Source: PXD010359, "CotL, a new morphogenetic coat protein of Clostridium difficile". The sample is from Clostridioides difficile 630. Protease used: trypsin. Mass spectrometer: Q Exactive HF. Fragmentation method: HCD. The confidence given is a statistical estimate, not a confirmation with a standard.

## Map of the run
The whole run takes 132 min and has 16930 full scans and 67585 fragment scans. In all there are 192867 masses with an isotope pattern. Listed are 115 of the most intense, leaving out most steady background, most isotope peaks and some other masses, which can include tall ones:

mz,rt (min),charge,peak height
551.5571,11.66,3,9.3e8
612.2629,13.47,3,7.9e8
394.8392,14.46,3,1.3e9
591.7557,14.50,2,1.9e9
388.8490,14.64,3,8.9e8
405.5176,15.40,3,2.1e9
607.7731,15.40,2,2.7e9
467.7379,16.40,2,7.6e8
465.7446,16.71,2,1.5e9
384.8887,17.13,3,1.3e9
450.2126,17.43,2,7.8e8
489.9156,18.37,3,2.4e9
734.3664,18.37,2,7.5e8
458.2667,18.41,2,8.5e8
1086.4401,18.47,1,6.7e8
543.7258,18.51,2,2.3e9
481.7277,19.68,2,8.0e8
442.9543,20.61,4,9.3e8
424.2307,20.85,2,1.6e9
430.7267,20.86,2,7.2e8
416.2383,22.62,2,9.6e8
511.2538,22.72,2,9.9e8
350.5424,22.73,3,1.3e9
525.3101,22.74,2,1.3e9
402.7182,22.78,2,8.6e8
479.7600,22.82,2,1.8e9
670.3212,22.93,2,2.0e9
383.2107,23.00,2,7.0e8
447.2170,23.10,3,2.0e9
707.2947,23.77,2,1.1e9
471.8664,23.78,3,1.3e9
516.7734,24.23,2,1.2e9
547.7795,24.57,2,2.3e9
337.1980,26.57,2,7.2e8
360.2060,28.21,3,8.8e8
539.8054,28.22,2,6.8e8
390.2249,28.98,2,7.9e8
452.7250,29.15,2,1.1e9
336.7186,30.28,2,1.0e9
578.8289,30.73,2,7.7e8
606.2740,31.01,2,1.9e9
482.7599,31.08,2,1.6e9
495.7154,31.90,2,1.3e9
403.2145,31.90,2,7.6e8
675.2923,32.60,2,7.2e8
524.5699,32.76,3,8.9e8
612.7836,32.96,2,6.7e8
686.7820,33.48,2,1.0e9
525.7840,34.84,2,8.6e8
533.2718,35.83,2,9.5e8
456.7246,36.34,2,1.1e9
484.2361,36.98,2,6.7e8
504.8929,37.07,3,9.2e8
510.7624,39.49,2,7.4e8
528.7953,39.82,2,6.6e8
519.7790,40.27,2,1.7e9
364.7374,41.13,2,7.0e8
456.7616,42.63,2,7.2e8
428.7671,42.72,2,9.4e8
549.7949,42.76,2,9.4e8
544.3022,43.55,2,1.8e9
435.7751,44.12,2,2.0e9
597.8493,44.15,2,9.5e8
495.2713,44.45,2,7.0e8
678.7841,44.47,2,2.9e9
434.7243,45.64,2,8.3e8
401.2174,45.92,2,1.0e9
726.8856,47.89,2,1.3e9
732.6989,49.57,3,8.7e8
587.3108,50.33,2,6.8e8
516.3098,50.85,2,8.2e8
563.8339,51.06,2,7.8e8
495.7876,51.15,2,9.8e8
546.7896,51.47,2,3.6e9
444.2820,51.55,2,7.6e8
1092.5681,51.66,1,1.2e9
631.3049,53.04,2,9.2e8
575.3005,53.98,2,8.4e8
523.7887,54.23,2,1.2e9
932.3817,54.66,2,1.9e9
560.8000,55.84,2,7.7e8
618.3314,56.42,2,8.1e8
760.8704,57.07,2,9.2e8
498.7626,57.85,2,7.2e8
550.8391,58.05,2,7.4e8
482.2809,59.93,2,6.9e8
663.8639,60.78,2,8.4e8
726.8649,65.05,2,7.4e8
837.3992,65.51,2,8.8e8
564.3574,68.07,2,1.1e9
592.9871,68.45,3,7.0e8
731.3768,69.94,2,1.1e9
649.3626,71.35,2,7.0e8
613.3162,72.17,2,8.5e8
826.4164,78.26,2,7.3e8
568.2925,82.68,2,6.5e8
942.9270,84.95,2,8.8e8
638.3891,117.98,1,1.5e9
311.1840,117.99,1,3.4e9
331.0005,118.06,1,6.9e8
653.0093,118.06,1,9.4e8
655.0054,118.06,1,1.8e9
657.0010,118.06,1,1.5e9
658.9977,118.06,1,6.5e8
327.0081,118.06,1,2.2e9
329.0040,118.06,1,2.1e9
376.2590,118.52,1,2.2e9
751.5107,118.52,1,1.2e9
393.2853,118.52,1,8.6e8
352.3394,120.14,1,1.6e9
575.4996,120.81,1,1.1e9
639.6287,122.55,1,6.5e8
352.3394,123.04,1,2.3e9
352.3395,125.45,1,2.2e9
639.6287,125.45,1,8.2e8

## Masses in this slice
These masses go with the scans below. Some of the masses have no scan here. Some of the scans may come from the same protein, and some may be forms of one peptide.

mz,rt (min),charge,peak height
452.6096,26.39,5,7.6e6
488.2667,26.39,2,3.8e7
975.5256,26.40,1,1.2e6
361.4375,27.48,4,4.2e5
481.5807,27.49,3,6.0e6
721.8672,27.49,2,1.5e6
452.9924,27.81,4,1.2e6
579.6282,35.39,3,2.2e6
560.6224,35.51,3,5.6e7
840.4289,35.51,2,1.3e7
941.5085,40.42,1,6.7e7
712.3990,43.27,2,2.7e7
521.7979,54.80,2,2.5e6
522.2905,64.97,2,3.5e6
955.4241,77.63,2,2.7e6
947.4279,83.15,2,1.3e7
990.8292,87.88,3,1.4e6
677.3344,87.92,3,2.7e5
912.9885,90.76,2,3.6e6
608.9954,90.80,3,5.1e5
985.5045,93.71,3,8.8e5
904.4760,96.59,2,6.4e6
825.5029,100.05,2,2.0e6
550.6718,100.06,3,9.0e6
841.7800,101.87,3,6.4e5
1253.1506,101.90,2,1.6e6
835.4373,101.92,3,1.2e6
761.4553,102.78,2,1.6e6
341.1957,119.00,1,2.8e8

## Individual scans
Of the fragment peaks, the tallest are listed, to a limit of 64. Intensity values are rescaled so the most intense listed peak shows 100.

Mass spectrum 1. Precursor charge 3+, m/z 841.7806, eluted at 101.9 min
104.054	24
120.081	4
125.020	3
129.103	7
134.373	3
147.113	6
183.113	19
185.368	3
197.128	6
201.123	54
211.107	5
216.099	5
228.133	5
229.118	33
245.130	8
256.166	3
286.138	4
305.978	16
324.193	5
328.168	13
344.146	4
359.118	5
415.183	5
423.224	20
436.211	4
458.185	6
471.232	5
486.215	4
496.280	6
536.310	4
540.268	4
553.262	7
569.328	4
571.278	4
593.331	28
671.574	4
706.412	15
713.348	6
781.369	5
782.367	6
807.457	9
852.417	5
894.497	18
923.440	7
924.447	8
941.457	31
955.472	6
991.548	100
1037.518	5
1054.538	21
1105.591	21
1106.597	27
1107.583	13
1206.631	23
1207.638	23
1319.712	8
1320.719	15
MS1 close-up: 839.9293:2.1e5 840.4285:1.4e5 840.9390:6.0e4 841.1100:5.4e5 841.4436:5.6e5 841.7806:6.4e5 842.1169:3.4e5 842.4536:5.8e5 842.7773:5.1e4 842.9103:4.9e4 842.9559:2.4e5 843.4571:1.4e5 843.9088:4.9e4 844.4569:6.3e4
Labelled peaks:
147.113,y1 +K
423.224,y3 +FE
536.310,y4 +L
593.331,y5 +G
706.412,y6 +L
807.457,y7 +T
894.497,y8 +S
991.548,y9 +P
496.280,y9^2
1105.591,y10 +N
1206.631,y11 +T
1319.712,y12 +L
229.118,b2 +EV
571.278,b5 +LND
941.457,b9
1054.538,b10 +L
129.103,y1-18
211.107,b2-18
324.193,b3-18
553.262,b5-18
781.369,b7-18
782.367,b7-17
852.417,b8-18
923.440,b9-18
924.447,b9-17
1037.518,b10-17
201.123,a2
216.099,internal TN
228.133,internal LN
256.166,internal AAL
286.138,internal PST
344.146,internal DEV
359.118,internal NDE
415.183,internal DEVA
458.185,internal NDEV
569.328,internal PSTLGL
104.054,imm M
120.081,imm F
1106.597,y10 iso1
1207.638,y11 iso1
1320.719,y12 iso1
Suggested sequence: EVLNDEVAALM(ox)LTNPSTLGLFEK picked at isotope +3 (confidence 90%)

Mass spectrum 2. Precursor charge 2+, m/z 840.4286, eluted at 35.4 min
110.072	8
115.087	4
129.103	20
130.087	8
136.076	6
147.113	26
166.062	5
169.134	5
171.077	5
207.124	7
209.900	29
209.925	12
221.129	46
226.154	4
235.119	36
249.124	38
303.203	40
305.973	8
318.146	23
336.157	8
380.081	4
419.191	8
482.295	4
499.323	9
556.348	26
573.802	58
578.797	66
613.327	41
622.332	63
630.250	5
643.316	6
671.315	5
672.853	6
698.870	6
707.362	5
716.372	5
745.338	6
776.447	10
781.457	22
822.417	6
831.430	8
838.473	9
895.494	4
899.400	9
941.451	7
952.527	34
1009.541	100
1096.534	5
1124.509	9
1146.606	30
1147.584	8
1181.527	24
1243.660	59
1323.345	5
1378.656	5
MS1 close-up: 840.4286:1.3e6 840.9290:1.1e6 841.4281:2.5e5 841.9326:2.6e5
Labelled peaks:
147.113,y1 +K
303.203,y3 +GV
499.323,y5 +PV
556.348,y6 +G
781.457,y9 +PGA
838.473,y10 +G
895.494,y11 +G
952.527,y12 +G
1009.541,y13 +G
1146.606,y14 +H
573.802,y14^2
1243.660,y15 +P
622.332,y15^2
672.853,y16^2 +T
716.372,y17^2 +S
249.124,b2 +TF
336.157,b3 +S
671.315,b6 +TPH
899.400,b10
1124.509,b13 +PGA
1181.527,b14 +G
129.103,y1-18
130.087,y1-17
482.295,y5-17
707.362,y17-18^2
318.146,b3-18
419.191,b4-18
221.129,a2
643.316,a6
831.430,precursor-18^2
207.124,internal PH-28
235.119,internal PH
110.072,imm H
Suggested sequence: TFSTPHGGGGPGAGPVGVK (confidence 99%)

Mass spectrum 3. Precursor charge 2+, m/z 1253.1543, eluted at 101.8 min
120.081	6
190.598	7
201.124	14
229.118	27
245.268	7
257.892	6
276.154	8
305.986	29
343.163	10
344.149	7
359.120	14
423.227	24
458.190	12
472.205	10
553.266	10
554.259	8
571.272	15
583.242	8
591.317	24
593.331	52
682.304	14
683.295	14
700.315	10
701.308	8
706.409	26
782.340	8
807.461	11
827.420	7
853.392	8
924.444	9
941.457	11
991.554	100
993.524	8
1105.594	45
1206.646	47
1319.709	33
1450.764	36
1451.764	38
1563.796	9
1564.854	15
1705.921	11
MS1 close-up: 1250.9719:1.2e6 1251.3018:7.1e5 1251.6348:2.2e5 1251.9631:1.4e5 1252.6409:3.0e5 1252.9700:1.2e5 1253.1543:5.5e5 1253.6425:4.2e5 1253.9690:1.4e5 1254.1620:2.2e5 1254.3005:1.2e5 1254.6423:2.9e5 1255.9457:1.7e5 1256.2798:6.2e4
Labelled peaks:
276.154,y2 +EK
423.227,y3 +F
593.331,y5 +GL
706.409,y6 +L
807.461,y7 +T
991.554,y9 +PS
1105.594,y10 +N
1206.646,y11 +T
1319.709,y12 +L
1450.764,y13 +M
1705.921,y16 +AAL
229.118,b2 +EV
571.272,b5 +LND
700.315,b6 +E
941.457,b9 +VAA
553.266,b5-18
682.304,b6-18
683.295,b6-17
853.392,b8-17
924.444,b9-17
201.124,a2
343.163,internal LND
359.120,internal NDE
458.190,internal NDEV
472.205,internal LNDE
120.081,imm F
1451.764,y13 iso1
Suggested sequence: EVLNDEVAALMLTNPSTLGLFEK picked at isotope +1 (confidence 99%)

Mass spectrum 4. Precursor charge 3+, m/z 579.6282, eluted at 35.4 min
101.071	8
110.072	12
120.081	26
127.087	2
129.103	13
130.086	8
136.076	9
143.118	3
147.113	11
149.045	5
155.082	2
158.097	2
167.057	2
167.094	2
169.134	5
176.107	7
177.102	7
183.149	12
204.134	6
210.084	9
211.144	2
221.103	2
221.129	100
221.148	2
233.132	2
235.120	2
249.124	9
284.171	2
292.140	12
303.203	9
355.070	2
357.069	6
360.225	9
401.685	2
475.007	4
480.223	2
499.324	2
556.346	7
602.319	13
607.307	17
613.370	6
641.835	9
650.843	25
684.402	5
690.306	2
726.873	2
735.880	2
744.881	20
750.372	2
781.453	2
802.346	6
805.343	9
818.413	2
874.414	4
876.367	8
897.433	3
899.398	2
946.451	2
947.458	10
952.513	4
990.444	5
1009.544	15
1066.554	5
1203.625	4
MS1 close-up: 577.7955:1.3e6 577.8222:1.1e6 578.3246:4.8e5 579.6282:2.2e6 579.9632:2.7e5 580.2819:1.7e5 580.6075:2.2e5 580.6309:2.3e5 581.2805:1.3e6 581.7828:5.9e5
Compared with scan 2, the neutral mass is about 57.02 Da heavier. Shared peaks include scan 2's b2, y1, y3, y5, y6, y9, y12 and y13. Moved by the same mass, divided by the ion's charge: scan 2's y14 to 1203.625, y14^2 to 602.319, y15^2 to 650.843, y17^2 to 744.881.
Labelled peaks:
147.113,y1 +K
303.203,y3 +GV
499.324,y5 +PV
556.346,y6 +G
684.402,y8 +GA
781.453,y9 +P
952.513,y12 +GGG
1009.544,y13 +G
1203.625,y14 +H(cam)
602.319,y14^2
650.843,y15^2 +P
744.881,y17^2 +ST
818.413,y18^2 +F
249.124,b2 +TF
899.398,b9
129.103,y1-18
130.086,y1-17
735.880,y17-18^2
221.129,a2
127.087,internal GP-28
155.082,internal GP
292.140,internal PH(cam)
480.223,internal STPH(cam)
110.072,imm H
120.081,imm F
Suggested sequence: TFSTPH(cam)GGGGPGAGPVGVK (confidence 70%)

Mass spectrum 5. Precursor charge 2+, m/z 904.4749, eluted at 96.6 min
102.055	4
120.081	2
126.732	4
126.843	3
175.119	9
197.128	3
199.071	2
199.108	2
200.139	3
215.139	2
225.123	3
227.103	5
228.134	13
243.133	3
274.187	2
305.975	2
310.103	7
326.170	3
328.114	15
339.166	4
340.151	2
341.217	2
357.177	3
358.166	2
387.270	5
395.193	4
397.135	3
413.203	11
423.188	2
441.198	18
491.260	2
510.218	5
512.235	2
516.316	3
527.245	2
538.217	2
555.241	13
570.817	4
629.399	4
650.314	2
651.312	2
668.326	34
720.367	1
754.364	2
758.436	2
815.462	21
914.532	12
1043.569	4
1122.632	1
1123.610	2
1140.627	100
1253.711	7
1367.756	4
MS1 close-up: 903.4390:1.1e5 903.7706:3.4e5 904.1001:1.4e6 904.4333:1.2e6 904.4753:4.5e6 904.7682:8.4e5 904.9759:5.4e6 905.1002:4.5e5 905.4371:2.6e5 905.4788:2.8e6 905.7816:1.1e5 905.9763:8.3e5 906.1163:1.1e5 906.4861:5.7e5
Labelled peaks:
175.119,y1 +R
274.187,y2 +V
387.270,y3 +L
516.316,y4 +E
629.399,y5 +L
758.436,y6 +E
815.462,y7 +G
914.532,y8 +V
1043.569,y9 +E
1140.627,y10 +P
570.817,y10^2
1253.711,y11 +L
1367.756,y12 +N
199.071,b2 +(pyro)-QS
328.114,b3 +E
441.198,b4 +L
555.241,b5 +N
668.326,b6 +L
1123.610,y10-17
310.103,b3-18
423.188,b4-18
538.217,b5-17
650.314,b6-18
413.203,a4
527.245,a5
199.108,internal PE-28
200.139,internal LN-28
215.139,internal EL-28
225.123,internal EL-18
227.103,internal PE
228.134,internal LN
243.133,internal EL
326.170,internal PEV
339.166,internal ELN-18
341.217,internal LNL
357.177,internal ELN
512.235,internal PEVGE
102.055,imm E
Suggested sequence: (pyro)-QSELNLPEVGELELVR (confidence 99%)

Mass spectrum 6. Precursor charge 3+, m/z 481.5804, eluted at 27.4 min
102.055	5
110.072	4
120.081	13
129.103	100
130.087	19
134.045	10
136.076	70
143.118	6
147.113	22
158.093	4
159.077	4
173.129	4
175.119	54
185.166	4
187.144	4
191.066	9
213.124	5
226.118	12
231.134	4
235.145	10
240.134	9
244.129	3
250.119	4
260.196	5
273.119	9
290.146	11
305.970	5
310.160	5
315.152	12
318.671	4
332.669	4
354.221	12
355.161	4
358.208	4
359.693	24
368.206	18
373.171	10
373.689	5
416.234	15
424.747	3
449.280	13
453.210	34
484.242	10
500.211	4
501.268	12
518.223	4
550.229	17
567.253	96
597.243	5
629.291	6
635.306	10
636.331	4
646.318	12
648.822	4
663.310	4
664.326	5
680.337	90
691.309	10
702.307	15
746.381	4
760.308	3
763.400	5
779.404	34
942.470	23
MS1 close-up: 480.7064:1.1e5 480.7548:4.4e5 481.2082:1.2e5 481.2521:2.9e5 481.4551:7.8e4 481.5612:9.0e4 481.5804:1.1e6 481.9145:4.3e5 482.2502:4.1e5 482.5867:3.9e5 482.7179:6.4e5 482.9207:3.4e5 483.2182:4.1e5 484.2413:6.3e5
Labelled peaks:
175.119,y1 +R
290.146,y2 +D
453.210,y3 +Y
567.253,y4 +N
680.337,y5 +L
779.404,y6 +V
942.470,y7 +Y
373.171,b3 +KED
501.268,b4 +K
664.326,b5 +Y
332.669,b5^2
763.400,b6 +V
158.093,y1-17
273.119,y2-17
550.229,y4-17
663.310,y5-17
648.822,y10-18^2
240.134,b2-18
355.161,b3-18
484.242,b4-17
646.318,b5-18
373.689,b6-17^2
244.129,internal DK
102.055,imm E
136.076,imm Y
Suggested sequence: KEDKYVLNYDR (confidence 99%)

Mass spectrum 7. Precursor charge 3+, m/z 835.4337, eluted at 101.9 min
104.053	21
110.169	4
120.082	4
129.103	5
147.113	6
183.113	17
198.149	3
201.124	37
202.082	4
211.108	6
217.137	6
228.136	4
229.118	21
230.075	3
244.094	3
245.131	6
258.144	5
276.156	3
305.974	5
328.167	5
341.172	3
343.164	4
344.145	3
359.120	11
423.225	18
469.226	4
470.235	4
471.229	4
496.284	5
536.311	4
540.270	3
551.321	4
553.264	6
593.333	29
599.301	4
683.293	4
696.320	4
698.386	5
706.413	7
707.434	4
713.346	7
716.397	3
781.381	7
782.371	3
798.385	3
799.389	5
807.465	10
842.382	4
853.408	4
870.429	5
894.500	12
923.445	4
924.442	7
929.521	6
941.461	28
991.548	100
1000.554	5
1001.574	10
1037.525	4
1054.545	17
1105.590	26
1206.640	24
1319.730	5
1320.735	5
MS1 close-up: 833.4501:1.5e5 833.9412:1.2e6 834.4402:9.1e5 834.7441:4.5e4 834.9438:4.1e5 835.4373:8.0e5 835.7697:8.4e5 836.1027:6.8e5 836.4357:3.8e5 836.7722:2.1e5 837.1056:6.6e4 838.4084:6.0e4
Labelled peaks:
147.113,y1 +K
276.156,y2 +E
423.225,y3 +F
536.311,y4 +L
593.333,y5 +G
706.413,y6 +L
807.465,y7 +T
894.500,y8 +S
991.548,y9 +P
496.284,y9^2
1105.590,y10 +N
1206.640,y11 +T
1319.730,y12 +L
229.118,b2 +EV
799.389,b7
870.429,b8 +A
941.461,b9 +A
1054.545,b10 +L
129.103,y1-18
258.144,y2-18
211.108,b2-18
553.264,b5-18
683.293,b6-17
781.381,b7-18
782.371,b7-17
853.408,b8-17
923.445,b9-18
924.442,b9-17
1037.525,b10-17
201.124,a2
217.137,internal LM-28
228.136,internal LN
245.131,internal LM
343.164,internal LND
344.145,internal DEV
359.120,internal NDE
104.053,imm M
120.082,imm F
1320.735,y12 iso1
Suggested sequence: EVLNDEVAALMLTNPSTLGLFEK (confidence 99%)

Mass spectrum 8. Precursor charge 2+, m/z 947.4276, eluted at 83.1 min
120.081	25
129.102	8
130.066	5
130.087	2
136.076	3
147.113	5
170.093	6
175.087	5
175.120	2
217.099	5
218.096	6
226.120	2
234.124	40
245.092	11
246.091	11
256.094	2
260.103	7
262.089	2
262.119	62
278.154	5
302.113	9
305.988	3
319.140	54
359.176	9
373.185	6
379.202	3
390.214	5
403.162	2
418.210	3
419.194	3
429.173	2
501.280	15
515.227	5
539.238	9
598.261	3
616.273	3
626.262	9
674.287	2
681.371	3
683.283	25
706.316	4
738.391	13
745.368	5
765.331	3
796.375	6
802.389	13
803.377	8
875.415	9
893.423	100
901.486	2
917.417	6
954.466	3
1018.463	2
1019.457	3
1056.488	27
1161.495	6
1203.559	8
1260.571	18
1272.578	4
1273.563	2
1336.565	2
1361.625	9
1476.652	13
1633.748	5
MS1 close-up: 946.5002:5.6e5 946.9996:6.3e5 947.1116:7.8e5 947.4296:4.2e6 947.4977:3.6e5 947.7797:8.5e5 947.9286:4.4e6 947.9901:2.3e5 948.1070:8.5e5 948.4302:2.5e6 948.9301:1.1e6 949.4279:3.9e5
Labelled peaks:
147.113,y1 +K
278.154,y2 +M
379.202,y3 +T
539.238,y4 +C(cam)
626.262,y5 +S
683.283,y6 +G
796.375,y7 +L
893.423,y8 +P
1056.488,y9 +Y
1203.559,y10 +F
1260.571,y11 +G
1361.625,y12 +T
1476.652,y13 +D
262.119,b2 +NF
319.140,b3 +G
418.210,b4 +V
129.102,y1-18
130.087,y1-17
875.415,y8-18
245.092,b2-17
302.113,b3-17
515.227,b5-18
616.273,b6-18
674.287,b7-17
234.124,a2
390.214,a4
419.194,internal FGVD
120.081,imm F
136.076,imm Y
Suggested sequence: NFGVDTGFYPLGSC(cam)TMK (confidence 99%)

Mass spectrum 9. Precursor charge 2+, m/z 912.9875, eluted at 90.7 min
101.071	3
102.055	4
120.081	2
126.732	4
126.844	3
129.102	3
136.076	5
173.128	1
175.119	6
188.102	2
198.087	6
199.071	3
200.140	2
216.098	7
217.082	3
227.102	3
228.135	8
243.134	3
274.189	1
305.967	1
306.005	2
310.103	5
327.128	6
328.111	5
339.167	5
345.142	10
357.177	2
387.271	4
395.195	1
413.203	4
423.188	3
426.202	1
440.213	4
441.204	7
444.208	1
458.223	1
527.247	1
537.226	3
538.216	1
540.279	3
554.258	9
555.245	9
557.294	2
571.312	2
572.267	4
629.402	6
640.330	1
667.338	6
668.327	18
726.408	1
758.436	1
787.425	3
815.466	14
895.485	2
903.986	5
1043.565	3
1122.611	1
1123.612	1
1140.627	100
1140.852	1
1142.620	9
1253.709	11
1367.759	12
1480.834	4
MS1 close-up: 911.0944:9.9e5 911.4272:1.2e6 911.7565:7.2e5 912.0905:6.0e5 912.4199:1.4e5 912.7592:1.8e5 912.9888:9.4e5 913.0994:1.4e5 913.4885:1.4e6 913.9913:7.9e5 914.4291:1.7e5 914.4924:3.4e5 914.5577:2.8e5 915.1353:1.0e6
Against scan 5, the neutral mass is about 17.03 Da heavier. Shared peaks include that scan's y3, y5, y6, y7, y9, y10, y11 and y12. Moved by the same mass: scan 5's b2 to 216.098, b3 to 345.142, b4 to 458.223, b5 to 572.267.
Labelled peaks:
175.119,y1 +R
274.189,y2 +V
387.271,y3 +L
629.402,y5 +LE
758.436,y6 +E
815.466,y7 +G
1043.565,y9 +EV
1140.627,y10 +P
1253.709,y11 +L
1367.759,y12 +N
1480.834,y13 +L
216.098,b2 +QS
345.142,b3 +E
458.223,b4 +L
572.267,b5 +N
1122.611,y10-18
1123.612,y10-17
198.087,b2-18
199.071,b2-17
327.128,b3-18
328.111,b3-17
440.213,b4-18
441.204,b4-17
554.258,b5-18
555.245,b5-17
667.338,b6-18
668.327,b6-17
101.071,a1
188.102,a2
903.986,precursor-18^2
200.140,internal LN-28
217.082,internal SE
227.102,internal PE
228.135,internal LN
243.134,internal EL
339.167,internal ELN-18
357.177,internal ELN
444.208,internal SELN
102.055,imm E
Suggested sequence: QSELNLPEVGELELVR (confidence 99%)

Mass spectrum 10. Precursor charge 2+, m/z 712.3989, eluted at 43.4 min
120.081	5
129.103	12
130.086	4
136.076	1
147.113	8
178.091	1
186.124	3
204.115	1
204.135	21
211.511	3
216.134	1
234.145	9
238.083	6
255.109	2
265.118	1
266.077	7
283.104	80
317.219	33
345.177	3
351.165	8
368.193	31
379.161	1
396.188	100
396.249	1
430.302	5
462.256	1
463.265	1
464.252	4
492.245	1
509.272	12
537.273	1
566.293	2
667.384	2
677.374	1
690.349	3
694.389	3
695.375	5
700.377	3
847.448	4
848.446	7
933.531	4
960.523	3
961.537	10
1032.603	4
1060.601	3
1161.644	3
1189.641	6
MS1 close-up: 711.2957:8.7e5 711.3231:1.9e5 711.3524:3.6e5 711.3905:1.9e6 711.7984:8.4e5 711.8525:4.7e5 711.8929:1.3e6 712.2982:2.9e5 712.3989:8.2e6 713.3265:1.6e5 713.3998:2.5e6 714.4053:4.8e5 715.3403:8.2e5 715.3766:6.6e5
Labelled peaks:
147.113,y1 +K
234.145,y2 +S
462.256,y4 +DI
368.193,b6^2
848.446,b7 +L
961.537,b8 +I
1189.641,b10 +DI
129.103,y1-18
130.086,y1-17
216.134,y2-18
136.076,imm Y
Suggested sequence: KEYNSLLIDISK picked at isotope +1 (confidence 70%)

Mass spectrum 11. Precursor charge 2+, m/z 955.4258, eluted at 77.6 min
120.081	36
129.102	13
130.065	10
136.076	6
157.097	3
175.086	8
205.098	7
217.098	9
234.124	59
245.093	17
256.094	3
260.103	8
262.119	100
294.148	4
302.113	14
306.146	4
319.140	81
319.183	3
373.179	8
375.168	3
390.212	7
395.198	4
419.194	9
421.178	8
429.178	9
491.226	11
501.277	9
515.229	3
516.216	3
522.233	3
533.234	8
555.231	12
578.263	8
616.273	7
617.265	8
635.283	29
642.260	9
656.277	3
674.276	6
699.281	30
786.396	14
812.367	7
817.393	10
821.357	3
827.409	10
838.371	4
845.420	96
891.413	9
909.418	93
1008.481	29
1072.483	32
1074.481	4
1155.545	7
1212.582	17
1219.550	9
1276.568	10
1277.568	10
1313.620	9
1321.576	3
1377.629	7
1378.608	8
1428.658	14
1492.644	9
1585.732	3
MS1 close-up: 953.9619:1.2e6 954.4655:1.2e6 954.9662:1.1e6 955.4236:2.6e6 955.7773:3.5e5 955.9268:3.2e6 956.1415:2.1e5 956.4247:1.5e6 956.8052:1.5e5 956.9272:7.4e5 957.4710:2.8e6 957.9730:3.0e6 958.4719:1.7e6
Against scan 8, the neutral mass is about 16.00 Da heavier. Recurring here: that scan's b2 and b3. Shifted by that mass: scan 8's y2 to 294.148, y3 to 395.198, y4 to 555.231, y5 to 642.260, y6 to 699.281.
Labelled peaks:
294.148,y2 +M(ox)K
395.198,y3 +T
555.231,y4 +C(cam)
642.260,y5 +S
699.281,y6 +G
812.367,y7 +L
909.418,y8 +P
1072.483,y9 +Y
1219.550,y10 +F
1276.568,y11 +G
1377.629,y12 +T
1492.644,y13 +D
262.119,b2 +NF
319.140,b3 +G
533.234,b5 +VD
838.371,b8 +TGF
129.102,y1-18
491.226,y4-64
578.263,y5-64
635.283,y6-64
845.420,y8-64
891.413,y8-18
1008.481,y9-64
1155.545,y10-64
1313.620,y12-64
245.093,b2-17
302.113,b3-17
515.229,b5-18
516.216,b5-17
616.273,b6-18
674.276,b7-17
234.124,a2
157.097,internal GV
205.098,internal FG
306.146,internal TGF
419.194,internal FGVD
120.081,imm F
136.076,imm Y
1277.568,y11 iso1
Suggested sequence: NFGVDTGFYPLGSC(cam)TM(ox)K (confidence 99%)

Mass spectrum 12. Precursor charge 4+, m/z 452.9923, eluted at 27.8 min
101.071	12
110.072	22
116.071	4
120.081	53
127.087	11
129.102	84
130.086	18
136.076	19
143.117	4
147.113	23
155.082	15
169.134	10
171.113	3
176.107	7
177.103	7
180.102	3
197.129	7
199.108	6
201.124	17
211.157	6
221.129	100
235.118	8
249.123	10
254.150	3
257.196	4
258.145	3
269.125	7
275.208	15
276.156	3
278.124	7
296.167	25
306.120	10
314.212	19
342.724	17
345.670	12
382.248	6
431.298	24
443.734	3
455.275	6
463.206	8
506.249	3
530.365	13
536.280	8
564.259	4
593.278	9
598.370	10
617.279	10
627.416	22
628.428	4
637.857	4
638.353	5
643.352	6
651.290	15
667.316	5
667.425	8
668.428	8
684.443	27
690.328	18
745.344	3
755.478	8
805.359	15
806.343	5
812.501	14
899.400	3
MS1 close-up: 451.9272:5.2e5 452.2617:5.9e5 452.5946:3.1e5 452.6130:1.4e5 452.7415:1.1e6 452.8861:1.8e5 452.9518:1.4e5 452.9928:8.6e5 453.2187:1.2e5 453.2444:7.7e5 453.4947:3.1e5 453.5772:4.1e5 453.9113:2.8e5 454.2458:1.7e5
Labelled peaks:
147.113,y1 +K
275.208,y2 +K
431.298,y4 +GV
530.365,y5 +V
627.416,y6 +P
314.212,y6^2
684.443,y7 +G
342.724,y7^2
755.478,y8 +A
812.501,y9 +G
455.275,y10^2 +P
637.857,y15^2
249.123,b2 +TF
899.400,b10
129.102,y1-18
130.086,y1-17
257.196,y2-18
221.129,a2
127.087,internal GP-28
155.082,internal GP
169.134,internal PV-28
171.113,internal TP-28
197.129,internal PV
199.108,internal TP
235.118,internal PH
254.150,internal GPV
269.125,internal GGGP
463.206,internal PHGGGG
110.072,imm H
120.081,imm F
638.353,y15^2 iso1
Suggested sequence: TFSTPHGGGGPGAGPVGVKK picked at isotope +1 (confidence 99%)

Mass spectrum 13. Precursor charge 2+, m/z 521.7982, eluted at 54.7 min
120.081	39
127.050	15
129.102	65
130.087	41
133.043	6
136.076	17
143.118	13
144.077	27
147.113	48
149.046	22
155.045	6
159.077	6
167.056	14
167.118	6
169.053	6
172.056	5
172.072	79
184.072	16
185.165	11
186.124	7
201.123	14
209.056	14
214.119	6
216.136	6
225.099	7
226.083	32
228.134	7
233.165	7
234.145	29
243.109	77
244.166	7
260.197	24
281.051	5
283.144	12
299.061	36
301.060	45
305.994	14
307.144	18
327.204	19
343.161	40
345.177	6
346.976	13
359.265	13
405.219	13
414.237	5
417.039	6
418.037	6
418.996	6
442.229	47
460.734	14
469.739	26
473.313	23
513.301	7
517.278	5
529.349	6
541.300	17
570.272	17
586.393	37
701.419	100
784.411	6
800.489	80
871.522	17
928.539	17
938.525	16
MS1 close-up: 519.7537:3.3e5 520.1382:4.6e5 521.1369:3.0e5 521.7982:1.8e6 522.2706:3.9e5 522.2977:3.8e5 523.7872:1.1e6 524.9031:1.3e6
Labelled peaks:
147.113,y1 +K
260.197,y2 +L
359.265,y3 +V
473.313,y4 +N
586.393,y5 +I
701.419,y6 +D
800.489,y7 +V
871.522,y8 +A
928.539,y9 +G
172.072,b2 +NG
243.109,b3 +A
129.102,y1-18
130.087,y1-17
155.045,b2-17
225.099,b3-18
226.083,b3-17
144.077,a2
186.124,internal NV-28
214.119,internal NV
228.134,internal IN
327.204,internal INV
343.161,internal DIN
442.229,internal VDIN
Suggested sequence: NGAVDINVLK (confidence 99%)

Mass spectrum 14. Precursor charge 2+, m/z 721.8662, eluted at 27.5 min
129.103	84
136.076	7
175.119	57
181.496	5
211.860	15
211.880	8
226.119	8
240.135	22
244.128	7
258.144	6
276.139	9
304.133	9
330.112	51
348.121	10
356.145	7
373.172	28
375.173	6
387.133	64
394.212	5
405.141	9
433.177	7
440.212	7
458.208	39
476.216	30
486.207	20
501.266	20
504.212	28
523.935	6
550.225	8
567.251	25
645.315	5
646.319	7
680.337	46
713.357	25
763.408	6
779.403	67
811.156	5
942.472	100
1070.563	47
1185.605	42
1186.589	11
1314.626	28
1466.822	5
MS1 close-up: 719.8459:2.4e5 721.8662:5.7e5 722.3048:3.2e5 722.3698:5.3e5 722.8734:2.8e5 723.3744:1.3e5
Same neutral mass as scan 6, in a different charge state and at about the same time. The peaks in common include scan 6's b3, b4, b6, y1, y4, y5, y6 and y7.
Labelled peaks:
175.119,y1 +R
567.251,y4 +NYD
680.337,y5 +L
779.403,y6 +V
942.472,y7 +Y
1070.563,y8 +K
1314.626,y10 +ED
258.144,b2 +KE
373.172,b3 +D
501.266,b4 +K
763.408,b6 +YV
550.225,y4-17
240.135,b2-18
356.145,b3-17
646.319,b5-18
713.357,precursor-17^2
244.128,internal DK
136.076,imm Y
Suggested sequence: KEDKYVLNYDR (confidence 99%)

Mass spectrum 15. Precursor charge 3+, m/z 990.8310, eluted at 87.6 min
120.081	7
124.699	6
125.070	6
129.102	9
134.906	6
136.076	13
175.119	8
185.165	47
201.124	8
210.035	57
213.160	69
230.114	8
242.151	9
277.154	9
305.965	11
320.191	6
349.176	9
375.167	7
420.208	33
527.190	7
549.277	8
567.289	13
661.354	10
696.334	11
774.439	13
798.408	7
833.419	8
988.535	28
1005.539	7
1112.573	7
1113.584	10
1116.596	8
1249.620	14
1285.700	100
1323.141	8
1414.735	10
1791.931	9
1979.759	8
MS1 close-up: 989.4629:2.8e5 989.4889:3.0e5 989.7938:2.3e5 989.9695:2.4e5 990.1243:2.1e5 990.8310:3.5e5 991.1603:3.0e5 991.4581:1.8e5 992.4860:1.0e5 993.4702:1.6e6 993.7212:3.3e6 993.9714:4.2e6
Labelled peaks:
349.176,y3 +SDK
420.208,y4 +A
661.354,y6 +QI
774.439,y7 +I
988.535,y9 +DV
213.160,b2 +VI
129.102,y1-18
185.165,a2
230.114,internal ASA
120.081,imm F
Suggested sequence: VIIPDSAHGTNPASAAM(ox)ANFDVIQIASDK picked at isotope +1 (confidence 85%)

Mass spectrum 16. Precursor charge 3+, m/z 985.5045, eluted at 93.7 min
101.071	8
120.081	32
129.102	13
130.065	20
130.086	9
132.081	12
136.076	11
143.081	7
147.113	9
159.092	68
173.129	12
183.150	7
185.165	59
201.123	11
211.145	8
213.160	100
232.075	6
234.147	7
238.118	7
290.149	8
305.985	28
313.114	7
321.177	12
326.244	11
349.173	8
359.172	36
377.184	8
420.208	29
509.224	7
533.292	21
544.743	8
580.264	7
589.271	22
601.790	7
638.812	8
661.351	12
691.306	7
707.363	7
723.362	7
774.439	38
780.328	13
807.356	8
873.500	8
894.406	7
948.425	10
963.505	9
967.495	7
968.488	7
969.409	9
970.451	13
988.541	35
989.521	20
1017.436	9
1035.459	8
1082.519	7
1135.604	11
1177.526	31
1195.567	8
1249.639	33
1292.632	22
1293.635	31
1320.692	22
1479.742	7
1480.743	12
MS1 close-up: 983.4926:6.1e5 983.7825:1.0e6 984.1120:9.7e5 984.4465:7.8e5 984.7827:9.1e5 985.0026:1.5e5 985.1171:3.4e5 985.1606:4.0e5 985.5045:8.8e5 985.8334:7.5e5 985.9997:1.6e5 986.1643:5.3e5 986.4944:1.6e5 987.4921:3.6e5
Labelled peaks:
147.113,y1 +K
349.173,y3 +SD
420.208,y4 +A
533.292,y5 +I
661.351,y6 +Q
774.439,y7 +I
873.500,y8 +V
988.541,y9 +D
1135.604,y10 +F
1249.639,y11 +N
1320.692,y12 +A
213.160,b2 +VI
326.244,b3 +I
129.102,y1-18
130.086,y1-17
707.363,b15-18^2
185.165,a2
143.081,internal AA
183.150,internal IP-28
211.145,internal IP
101.071,imm Q
120.081,imm F
Suggested sequence: VIIPDSAHGTNPASAAMANFDVIQIASDK picked at isotope +1 (confidence 85%)

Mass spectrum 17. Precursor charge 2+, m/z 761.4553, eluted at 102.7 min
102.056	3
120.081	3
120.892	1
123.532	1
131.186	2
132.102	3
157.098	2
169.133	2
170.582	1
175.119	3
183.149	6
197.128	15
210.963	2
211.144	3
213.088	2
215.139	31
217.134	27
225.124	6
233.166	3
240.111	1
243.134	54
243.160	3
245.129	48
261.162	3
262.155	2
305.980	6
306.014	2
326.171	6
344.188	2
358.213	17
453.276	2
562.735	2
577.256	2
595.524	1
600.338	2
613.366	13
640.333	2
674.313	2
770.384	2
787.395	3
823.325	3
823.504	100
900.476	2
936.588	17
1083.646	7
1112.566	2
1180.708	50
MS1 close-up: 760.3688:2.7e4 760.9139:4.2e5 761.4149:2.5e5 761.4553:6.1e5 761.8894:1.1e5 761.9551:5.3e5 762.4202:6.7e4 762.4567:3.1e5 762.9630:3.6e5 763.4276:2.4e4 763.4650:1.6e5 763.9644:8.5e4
Labelled peaks:
175.119,y1 +R
613.366,y5
823.504,y7 +PI
936.588,y8 +L
1083.646,y9 +F
1180.708,y10 +P
243.134,b2 +EL
225.124,b2-18
102.056,a1
215.139,a2
169.133,internal VP-28
183.149,internal LP-28
197.128,internal VP
211.144,internal LP
217.134,internal PF-28
233.166,internal FL-28
245.129,internal PF
261.162,internal FL
358.213,internal PFL
120.081,imm F
Suggested sequence: ELVPFLPIPVIER (confidence 95%)

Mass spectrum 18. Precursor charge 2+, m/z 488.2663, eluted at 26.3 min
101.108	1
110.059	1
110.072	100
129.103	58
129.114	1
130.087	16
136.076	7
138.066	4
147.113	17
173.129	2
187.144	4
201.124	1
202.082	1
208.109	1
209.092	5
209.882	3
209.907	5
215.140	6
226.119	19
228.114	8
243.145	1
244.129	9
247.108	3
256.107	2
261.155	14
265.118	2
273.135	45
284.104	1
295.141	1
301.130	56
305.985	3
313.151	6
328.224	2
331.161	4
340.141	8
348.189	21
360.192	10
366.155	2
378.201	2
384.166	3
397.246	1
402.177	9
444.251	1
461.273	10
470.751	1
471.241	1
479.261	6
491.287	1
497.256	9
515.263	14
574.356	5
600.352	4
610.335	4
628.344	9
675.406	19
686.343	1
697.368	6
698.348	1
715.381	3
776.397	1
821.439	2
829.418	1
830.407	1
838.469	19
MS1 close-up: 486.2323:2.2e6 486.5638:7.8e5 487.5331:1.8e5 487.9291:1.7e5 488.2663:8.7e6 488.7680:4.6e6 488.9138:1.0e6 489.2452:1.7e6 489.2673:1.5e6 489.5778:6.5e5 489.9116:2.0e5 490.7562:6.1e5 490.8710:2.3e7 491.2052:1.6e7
Labelled peaks:
147.113,y1 +K
261.155,y2 +N
348.189,y3 +S
461.273,y4 +L
574.356,y5 +L
675.406,y6 +T
838.469,y7 +Y
301.130,b2 +HY
402.177,b3 +T
515.263,b4 +L
628.344,b5 +L
715.381,b6 +S
829.418,b7 +N
129.103,y1-18
130.087,y1-17
243.145,y2-18
244.129,y2-17
331.161,y3-17
821.439,y7-17
384.166,b3-18
497.256,b4-18
610.335,b5-18
697.368,b6-18
273.135,a2
600.352,a5
479.261,precursor-18^2
173.129,internal LS-28
187.144,internal TL-28
201.124,internal LS
202.082,internal SN
215.140,internal TL
247.108,internal YT-18
265.118,internal YT
328.224,internal TLL
360.192,internal YTL-18
378.201,internal YTL
491.287,internal YTLL
101.108,imm K
110.072,imm H
136.076,imm Y
Suggested sequence: HYTLLSNK (confidence 99%)

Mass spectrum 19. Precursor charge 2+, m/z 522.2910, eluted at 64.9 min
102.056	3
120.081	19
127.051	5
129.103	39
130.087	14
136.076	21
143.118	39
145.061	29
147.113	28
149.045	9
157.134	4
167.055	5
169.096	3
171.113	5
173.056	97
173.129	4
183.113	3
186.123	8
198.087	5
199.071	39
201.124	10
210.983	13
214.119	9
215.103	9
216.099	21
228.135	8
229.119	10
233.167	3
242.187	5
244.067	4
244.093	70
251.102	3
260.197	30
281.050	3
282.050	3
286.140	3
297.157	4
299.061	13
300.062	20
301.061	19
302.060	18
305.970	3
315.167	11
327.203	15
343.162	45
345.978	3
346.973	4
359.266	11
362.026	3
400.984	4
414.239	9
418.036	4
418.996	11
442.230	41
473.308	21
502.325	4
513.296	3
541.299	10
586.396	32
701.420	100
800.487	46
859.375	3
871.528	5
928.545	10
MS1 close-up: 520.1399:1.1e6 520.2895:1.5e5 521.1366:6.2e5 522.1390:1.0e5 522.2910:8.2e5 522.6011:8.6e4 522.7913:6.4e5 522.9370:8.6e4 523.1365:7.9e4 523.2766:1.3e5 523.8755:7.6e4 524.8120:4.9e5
Compared with scan 13, the neutral mass is about 0.99 Da heavier. The peaks in common include scan 13's y2, y3, y4, y5, y6, y7, y8 and y9. Shifted by that mass: scan 13's b2 to 173.056, b3 to 244.093.
Labelled peaks:
147.113,y1 +K
260.197,y2 +L
359.266,y3 +V
473.308,y4 +N
586.396,y5 +I
701.420,y6 +D
800.487,y7 +V
871.528,y8 +A
928.545,y9 +G
173.056,b2 +N(deam)G
244.093,b3 +A
343.162,b4 +V
129.103,y1-18
130.087,y1-17
242.187,y2-18
145.061,a2
216.099,a3
315.167,a4
143.118,internal AV-28
171.113,internal AV
186.123,internal NV-28
201.124,internal DI-28
214.119,internal NV
215.103,internal VD
228.135,internal IN
229.119,internal DI
286.140,internal AVD
327.203,internal INV
442.230,internal VDIN
Suggested sequence: N(deam)GAVDINVLK (confidence 99%)

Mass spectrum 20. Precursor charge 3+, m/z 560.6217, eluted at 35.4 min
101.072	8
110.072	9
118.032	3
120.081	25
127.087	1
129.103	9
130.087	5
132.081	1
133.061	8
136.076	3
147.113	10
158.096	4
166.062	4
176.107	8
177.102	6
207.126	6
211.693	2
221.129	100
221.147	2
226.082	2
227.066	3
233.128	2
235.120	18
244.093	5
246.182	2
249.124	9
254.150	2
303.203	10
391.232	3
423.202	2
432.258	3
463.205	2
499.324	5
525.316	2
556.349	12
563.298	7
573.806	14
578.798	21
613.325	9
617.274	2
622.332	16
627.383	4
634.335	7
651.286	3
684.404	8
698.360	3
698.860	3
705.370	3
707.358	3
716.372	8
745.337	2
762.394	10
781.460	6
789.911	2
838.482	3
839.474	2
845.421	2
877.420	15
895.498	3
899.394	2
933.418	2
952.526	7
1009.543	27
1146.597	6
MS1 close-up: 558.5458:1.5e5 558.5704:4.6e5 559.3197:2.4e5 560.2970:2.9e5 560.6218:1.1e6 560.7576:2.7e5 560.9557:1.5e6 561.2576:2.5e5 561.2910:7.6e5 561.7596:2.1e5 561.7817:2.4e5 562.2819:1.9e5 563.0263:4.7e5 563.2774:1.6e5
Same neutral mass as scan 2, at another charge and at about the same time. The peaks in common include scan 2's y10, y11, y12, y13, y14, y14^2, y15^2 and y17^2.
Labelled peaks:
147.113,y1 +K
246.182,y2 +V
303.203,y3 +G
499.324,y5 +PV
556.349,y6 +G
627.383,y7 +A
684.404,y8 +G
781.460,y9 +P
391.232,y9^2
838.482,y10 +G
895.498,y11 +G
952.526,y12 +G
1009.543,y13 +G
1146.597,y14 +H
573.806,y14^2
622.332,y15^2 +P
716.372,y17^2 +ST
789.911,y18^2 +F
249.124,b2 +TF
899.394,b10
129.103,y1-18
130.087,y1-17
221.129,a2
207.126,internal PH-28
235.120,internal PH
254.150,internal GPV
423.202,internal STPH
463.205,internal PHGGGG
110.072,imm H
120.081,imm F
Suggested sequence: TFSTPHGGGGPGAGPVGVK (confidence 99%)

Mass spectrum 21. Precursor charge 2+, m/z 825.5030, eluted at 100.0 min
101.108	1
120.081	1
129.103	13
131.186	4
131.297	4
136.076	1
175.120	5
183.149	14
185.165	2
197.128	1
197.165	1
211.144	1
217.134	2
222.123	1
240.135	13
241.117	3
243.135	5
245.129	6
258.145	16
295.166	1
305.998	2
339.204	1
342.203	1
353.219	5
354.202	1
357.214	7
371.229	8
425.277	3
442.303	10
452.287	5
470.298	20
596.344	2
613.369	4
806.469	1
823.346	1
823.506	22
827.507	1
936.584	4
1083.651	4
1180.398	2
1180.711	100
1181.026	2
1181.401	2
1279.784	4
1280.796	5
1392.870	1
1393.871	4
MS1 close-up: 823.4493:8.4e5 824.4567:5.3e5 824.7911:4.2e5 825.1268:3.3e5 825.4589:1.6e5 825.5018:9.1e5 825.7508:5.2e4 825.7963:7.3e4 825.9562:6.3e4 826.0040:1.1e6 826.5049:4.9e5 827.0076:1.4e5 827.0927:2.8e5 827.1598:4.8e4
Against scan 17, this peptide measures about 128.10 Da heavier. Recurring here: that scan's y1, y5, y7, y8, y9 and y10. Moved by the same mass: scan 17's b2 to 371.229 (b3 here).
Labelled peaks:
175.120,y1 +R
613.369,y5
823.506,y7 +PI
936.584,y8 +L
1083.651,y9 +F
1180.711,y10 +P
1279.784,y11 +V
1392.870,y12 +L
258.145,b2 +KE
371.229,b3 +L
470.298,b4 +V
827.507,b7 +PFL
596.344,y5-17
240.135,b2-18
241.117,b2-17
353.219,b3-18
354.202,b3-17
452.287,b4-18
101.108,a1
442.303,a4
183.149,internal LP-28
197.128,internal VP
211.144,internal LP
217.134,internal PF-28
243.135,internal EL
245.129,internal PF
342.203,internal ELV
120.081,imm F
1280.796,y11 iso1
Suggested sequence: KELVPFLPIPVIER (confidence 99%)

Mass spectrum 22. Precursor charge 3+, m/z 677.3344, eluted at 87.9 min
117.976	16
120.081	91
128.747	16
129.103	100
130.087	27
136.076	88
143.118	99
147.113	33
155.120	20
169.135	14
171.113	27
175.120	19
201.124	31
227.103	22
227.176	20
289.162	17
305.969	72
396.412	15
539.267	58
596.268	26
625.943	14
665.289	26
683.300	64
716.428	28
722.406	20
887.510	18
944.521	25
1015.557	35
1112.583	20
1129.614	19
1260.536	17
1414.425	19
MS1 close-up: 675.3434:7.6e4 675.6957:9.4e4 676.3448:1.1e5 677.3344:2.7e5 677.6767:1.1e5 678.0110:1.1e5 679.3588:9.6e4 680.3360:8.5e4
Labelled peaks: nothing assigned
Suggested sequence: none found

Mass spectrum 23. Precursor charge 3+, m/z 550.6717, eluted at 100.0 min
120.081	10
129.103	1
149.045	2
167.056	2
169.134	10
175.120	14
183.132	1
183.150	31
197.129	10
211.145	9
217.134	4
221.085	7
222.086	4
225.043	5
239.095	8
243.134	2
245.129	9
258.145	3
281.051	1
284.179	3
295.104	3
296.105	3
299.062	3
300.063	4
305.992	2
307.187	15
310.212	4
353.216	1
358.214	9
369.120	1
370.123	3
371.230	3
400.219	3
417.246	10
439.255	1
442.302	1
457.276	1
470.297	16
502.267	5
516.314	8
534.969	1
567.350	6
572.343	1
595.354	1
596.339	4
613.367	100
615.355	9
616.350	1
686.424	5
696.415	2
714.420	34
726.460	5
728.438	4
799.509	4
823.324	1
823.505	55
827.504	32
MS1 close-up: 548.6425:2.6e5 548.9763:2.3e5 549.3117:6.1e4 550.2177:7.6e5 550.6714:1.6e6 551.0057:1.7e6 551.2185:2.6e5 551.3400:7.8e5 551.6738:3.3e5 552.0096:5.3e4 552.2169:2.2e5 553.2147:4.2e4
The same neutral mass as scan 21, in a different charge state and at about the same time. Recurring here: that scan's b2, b3, b4, b7, y1, y5 and y7.
Labelled peaks:
175.120,y1 +R
417.246,y3 +IE
516.314,y4 +V
613.367,y5 +P
307.187,y5^2
823.505,y7 +PI
258.145,b2 +KE
371.230,b3 +L
470.297,b4 +V
567.350,b5 +P
284.179,b5^2
714.420,b6 +F
827.504,b7 +L
400.219,y3-17
595.354,y5-18
596.339,y5-17
353.216,b3-18
696.415,b6-18
442.302,a4
686.424,a6
799.509,a7
169.134,internal VP-28
183.150,internal LP-28
197.129,internal VP
211.145,internal LP
217.134,internal PF-28
243.134,internal EL
245.129,internal PF
310.212,internal LVP
358.214,internal PFL
439.255,internal ELVP
120.081,imm F
Suggested sequence: KELVPFLPIPVIER (confidence 99%)

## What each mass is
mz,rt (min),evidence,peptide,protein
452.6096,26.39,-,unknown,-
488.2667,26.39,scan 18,HYTLLSNK,gcvPB
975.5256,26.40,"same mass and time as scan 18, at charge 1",HYTLLSNK,gcvPB
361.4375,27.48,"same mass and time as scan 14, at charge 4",KEDKYVLNYDR,gcvPB
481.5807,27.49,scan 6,KEDKYVLNYDR,gcvPB
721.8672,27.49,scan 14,KEDKYVLNYDR,gcvPB
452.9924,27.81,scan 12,TFSTPHGGGGPGAGPVGVKK picked at isotope +1,gcvPB
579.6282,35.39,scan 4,TFSTPH(cam)GGGGPGAGPVGVK (uncertain),"gcvPB, if the peptide is right"
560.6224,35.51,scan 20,TFSTPHGGGGPGAGPVGVK,gcvPB
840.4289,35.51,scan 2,TFSTPHGGGGPGAGPVGVK,gcvPB
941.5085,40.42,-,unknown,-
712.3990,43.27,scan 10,KEYNSLLIDISK picked at isotope +1 (uncertain),"gcvPB, if the peptide is right"
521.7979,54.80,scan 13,NGAVDINVLK,gcvPB
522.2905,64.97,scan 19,N(deam)GAVDINVLK,gcvPB
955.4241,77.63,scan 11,NFGVDTGFYPLGSC(cam)TM(ox)K,gcvPB
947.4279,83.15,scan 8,NFGVDTGFYPLGSC(cam)TMK,gcvPB
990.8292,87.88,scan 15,VIIPDSAHGTNPASAAM(ox)ANFDVIQIASDK picked at isotope +1,gcvPB
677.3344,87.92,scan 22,unknown,-
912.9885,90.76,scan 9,QSELNLPEVGELELVR,gcvPB
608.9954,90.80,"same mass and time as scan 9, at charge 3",QSELNLPEVGELELVR,gcvPB
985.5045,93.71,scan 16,VIIPDSAHGTNPASAAMANFDVIQIASDK picked at isotope +1,gcvPB
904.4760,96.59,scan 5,(pyro)-QSELNLPEVGELELVR,gcvPB
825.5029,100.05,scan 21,KELVPFLPIPVIER,gcvPB
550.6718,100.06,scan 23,KELVPFLPIPVIER,gcvPB
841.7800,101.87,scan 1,EVLNDEVAALM(ox)LTNPSTLGLFEK picked at isotope +3,gcvPB
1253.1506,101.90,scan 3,EVLNDEVAALMLTNPSTLGLFEK picked at isotope +1,gcvPB
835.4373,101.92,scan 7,EVLNDEVAALMLTNPSTLGLFEK,gcvPB
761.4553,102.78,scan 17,ELVPFLPIPVIER,gcvPB
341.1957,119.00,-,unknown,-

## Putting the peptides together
- Scans 1, 2, 3, 5, 6, 7, 8, 9, 11, 12, 13, 14, 15, 16, 17, 18, 19, 20, 21 and 23: 11 peptides of Probable glycine dehydrogenase (decarboxylating) subunit 2 (gcvPB, Q186L4). These scans cover residues 42-82, 165-226 and 273-316 of its 485 residues. Scans 4 and 10 may belong here too.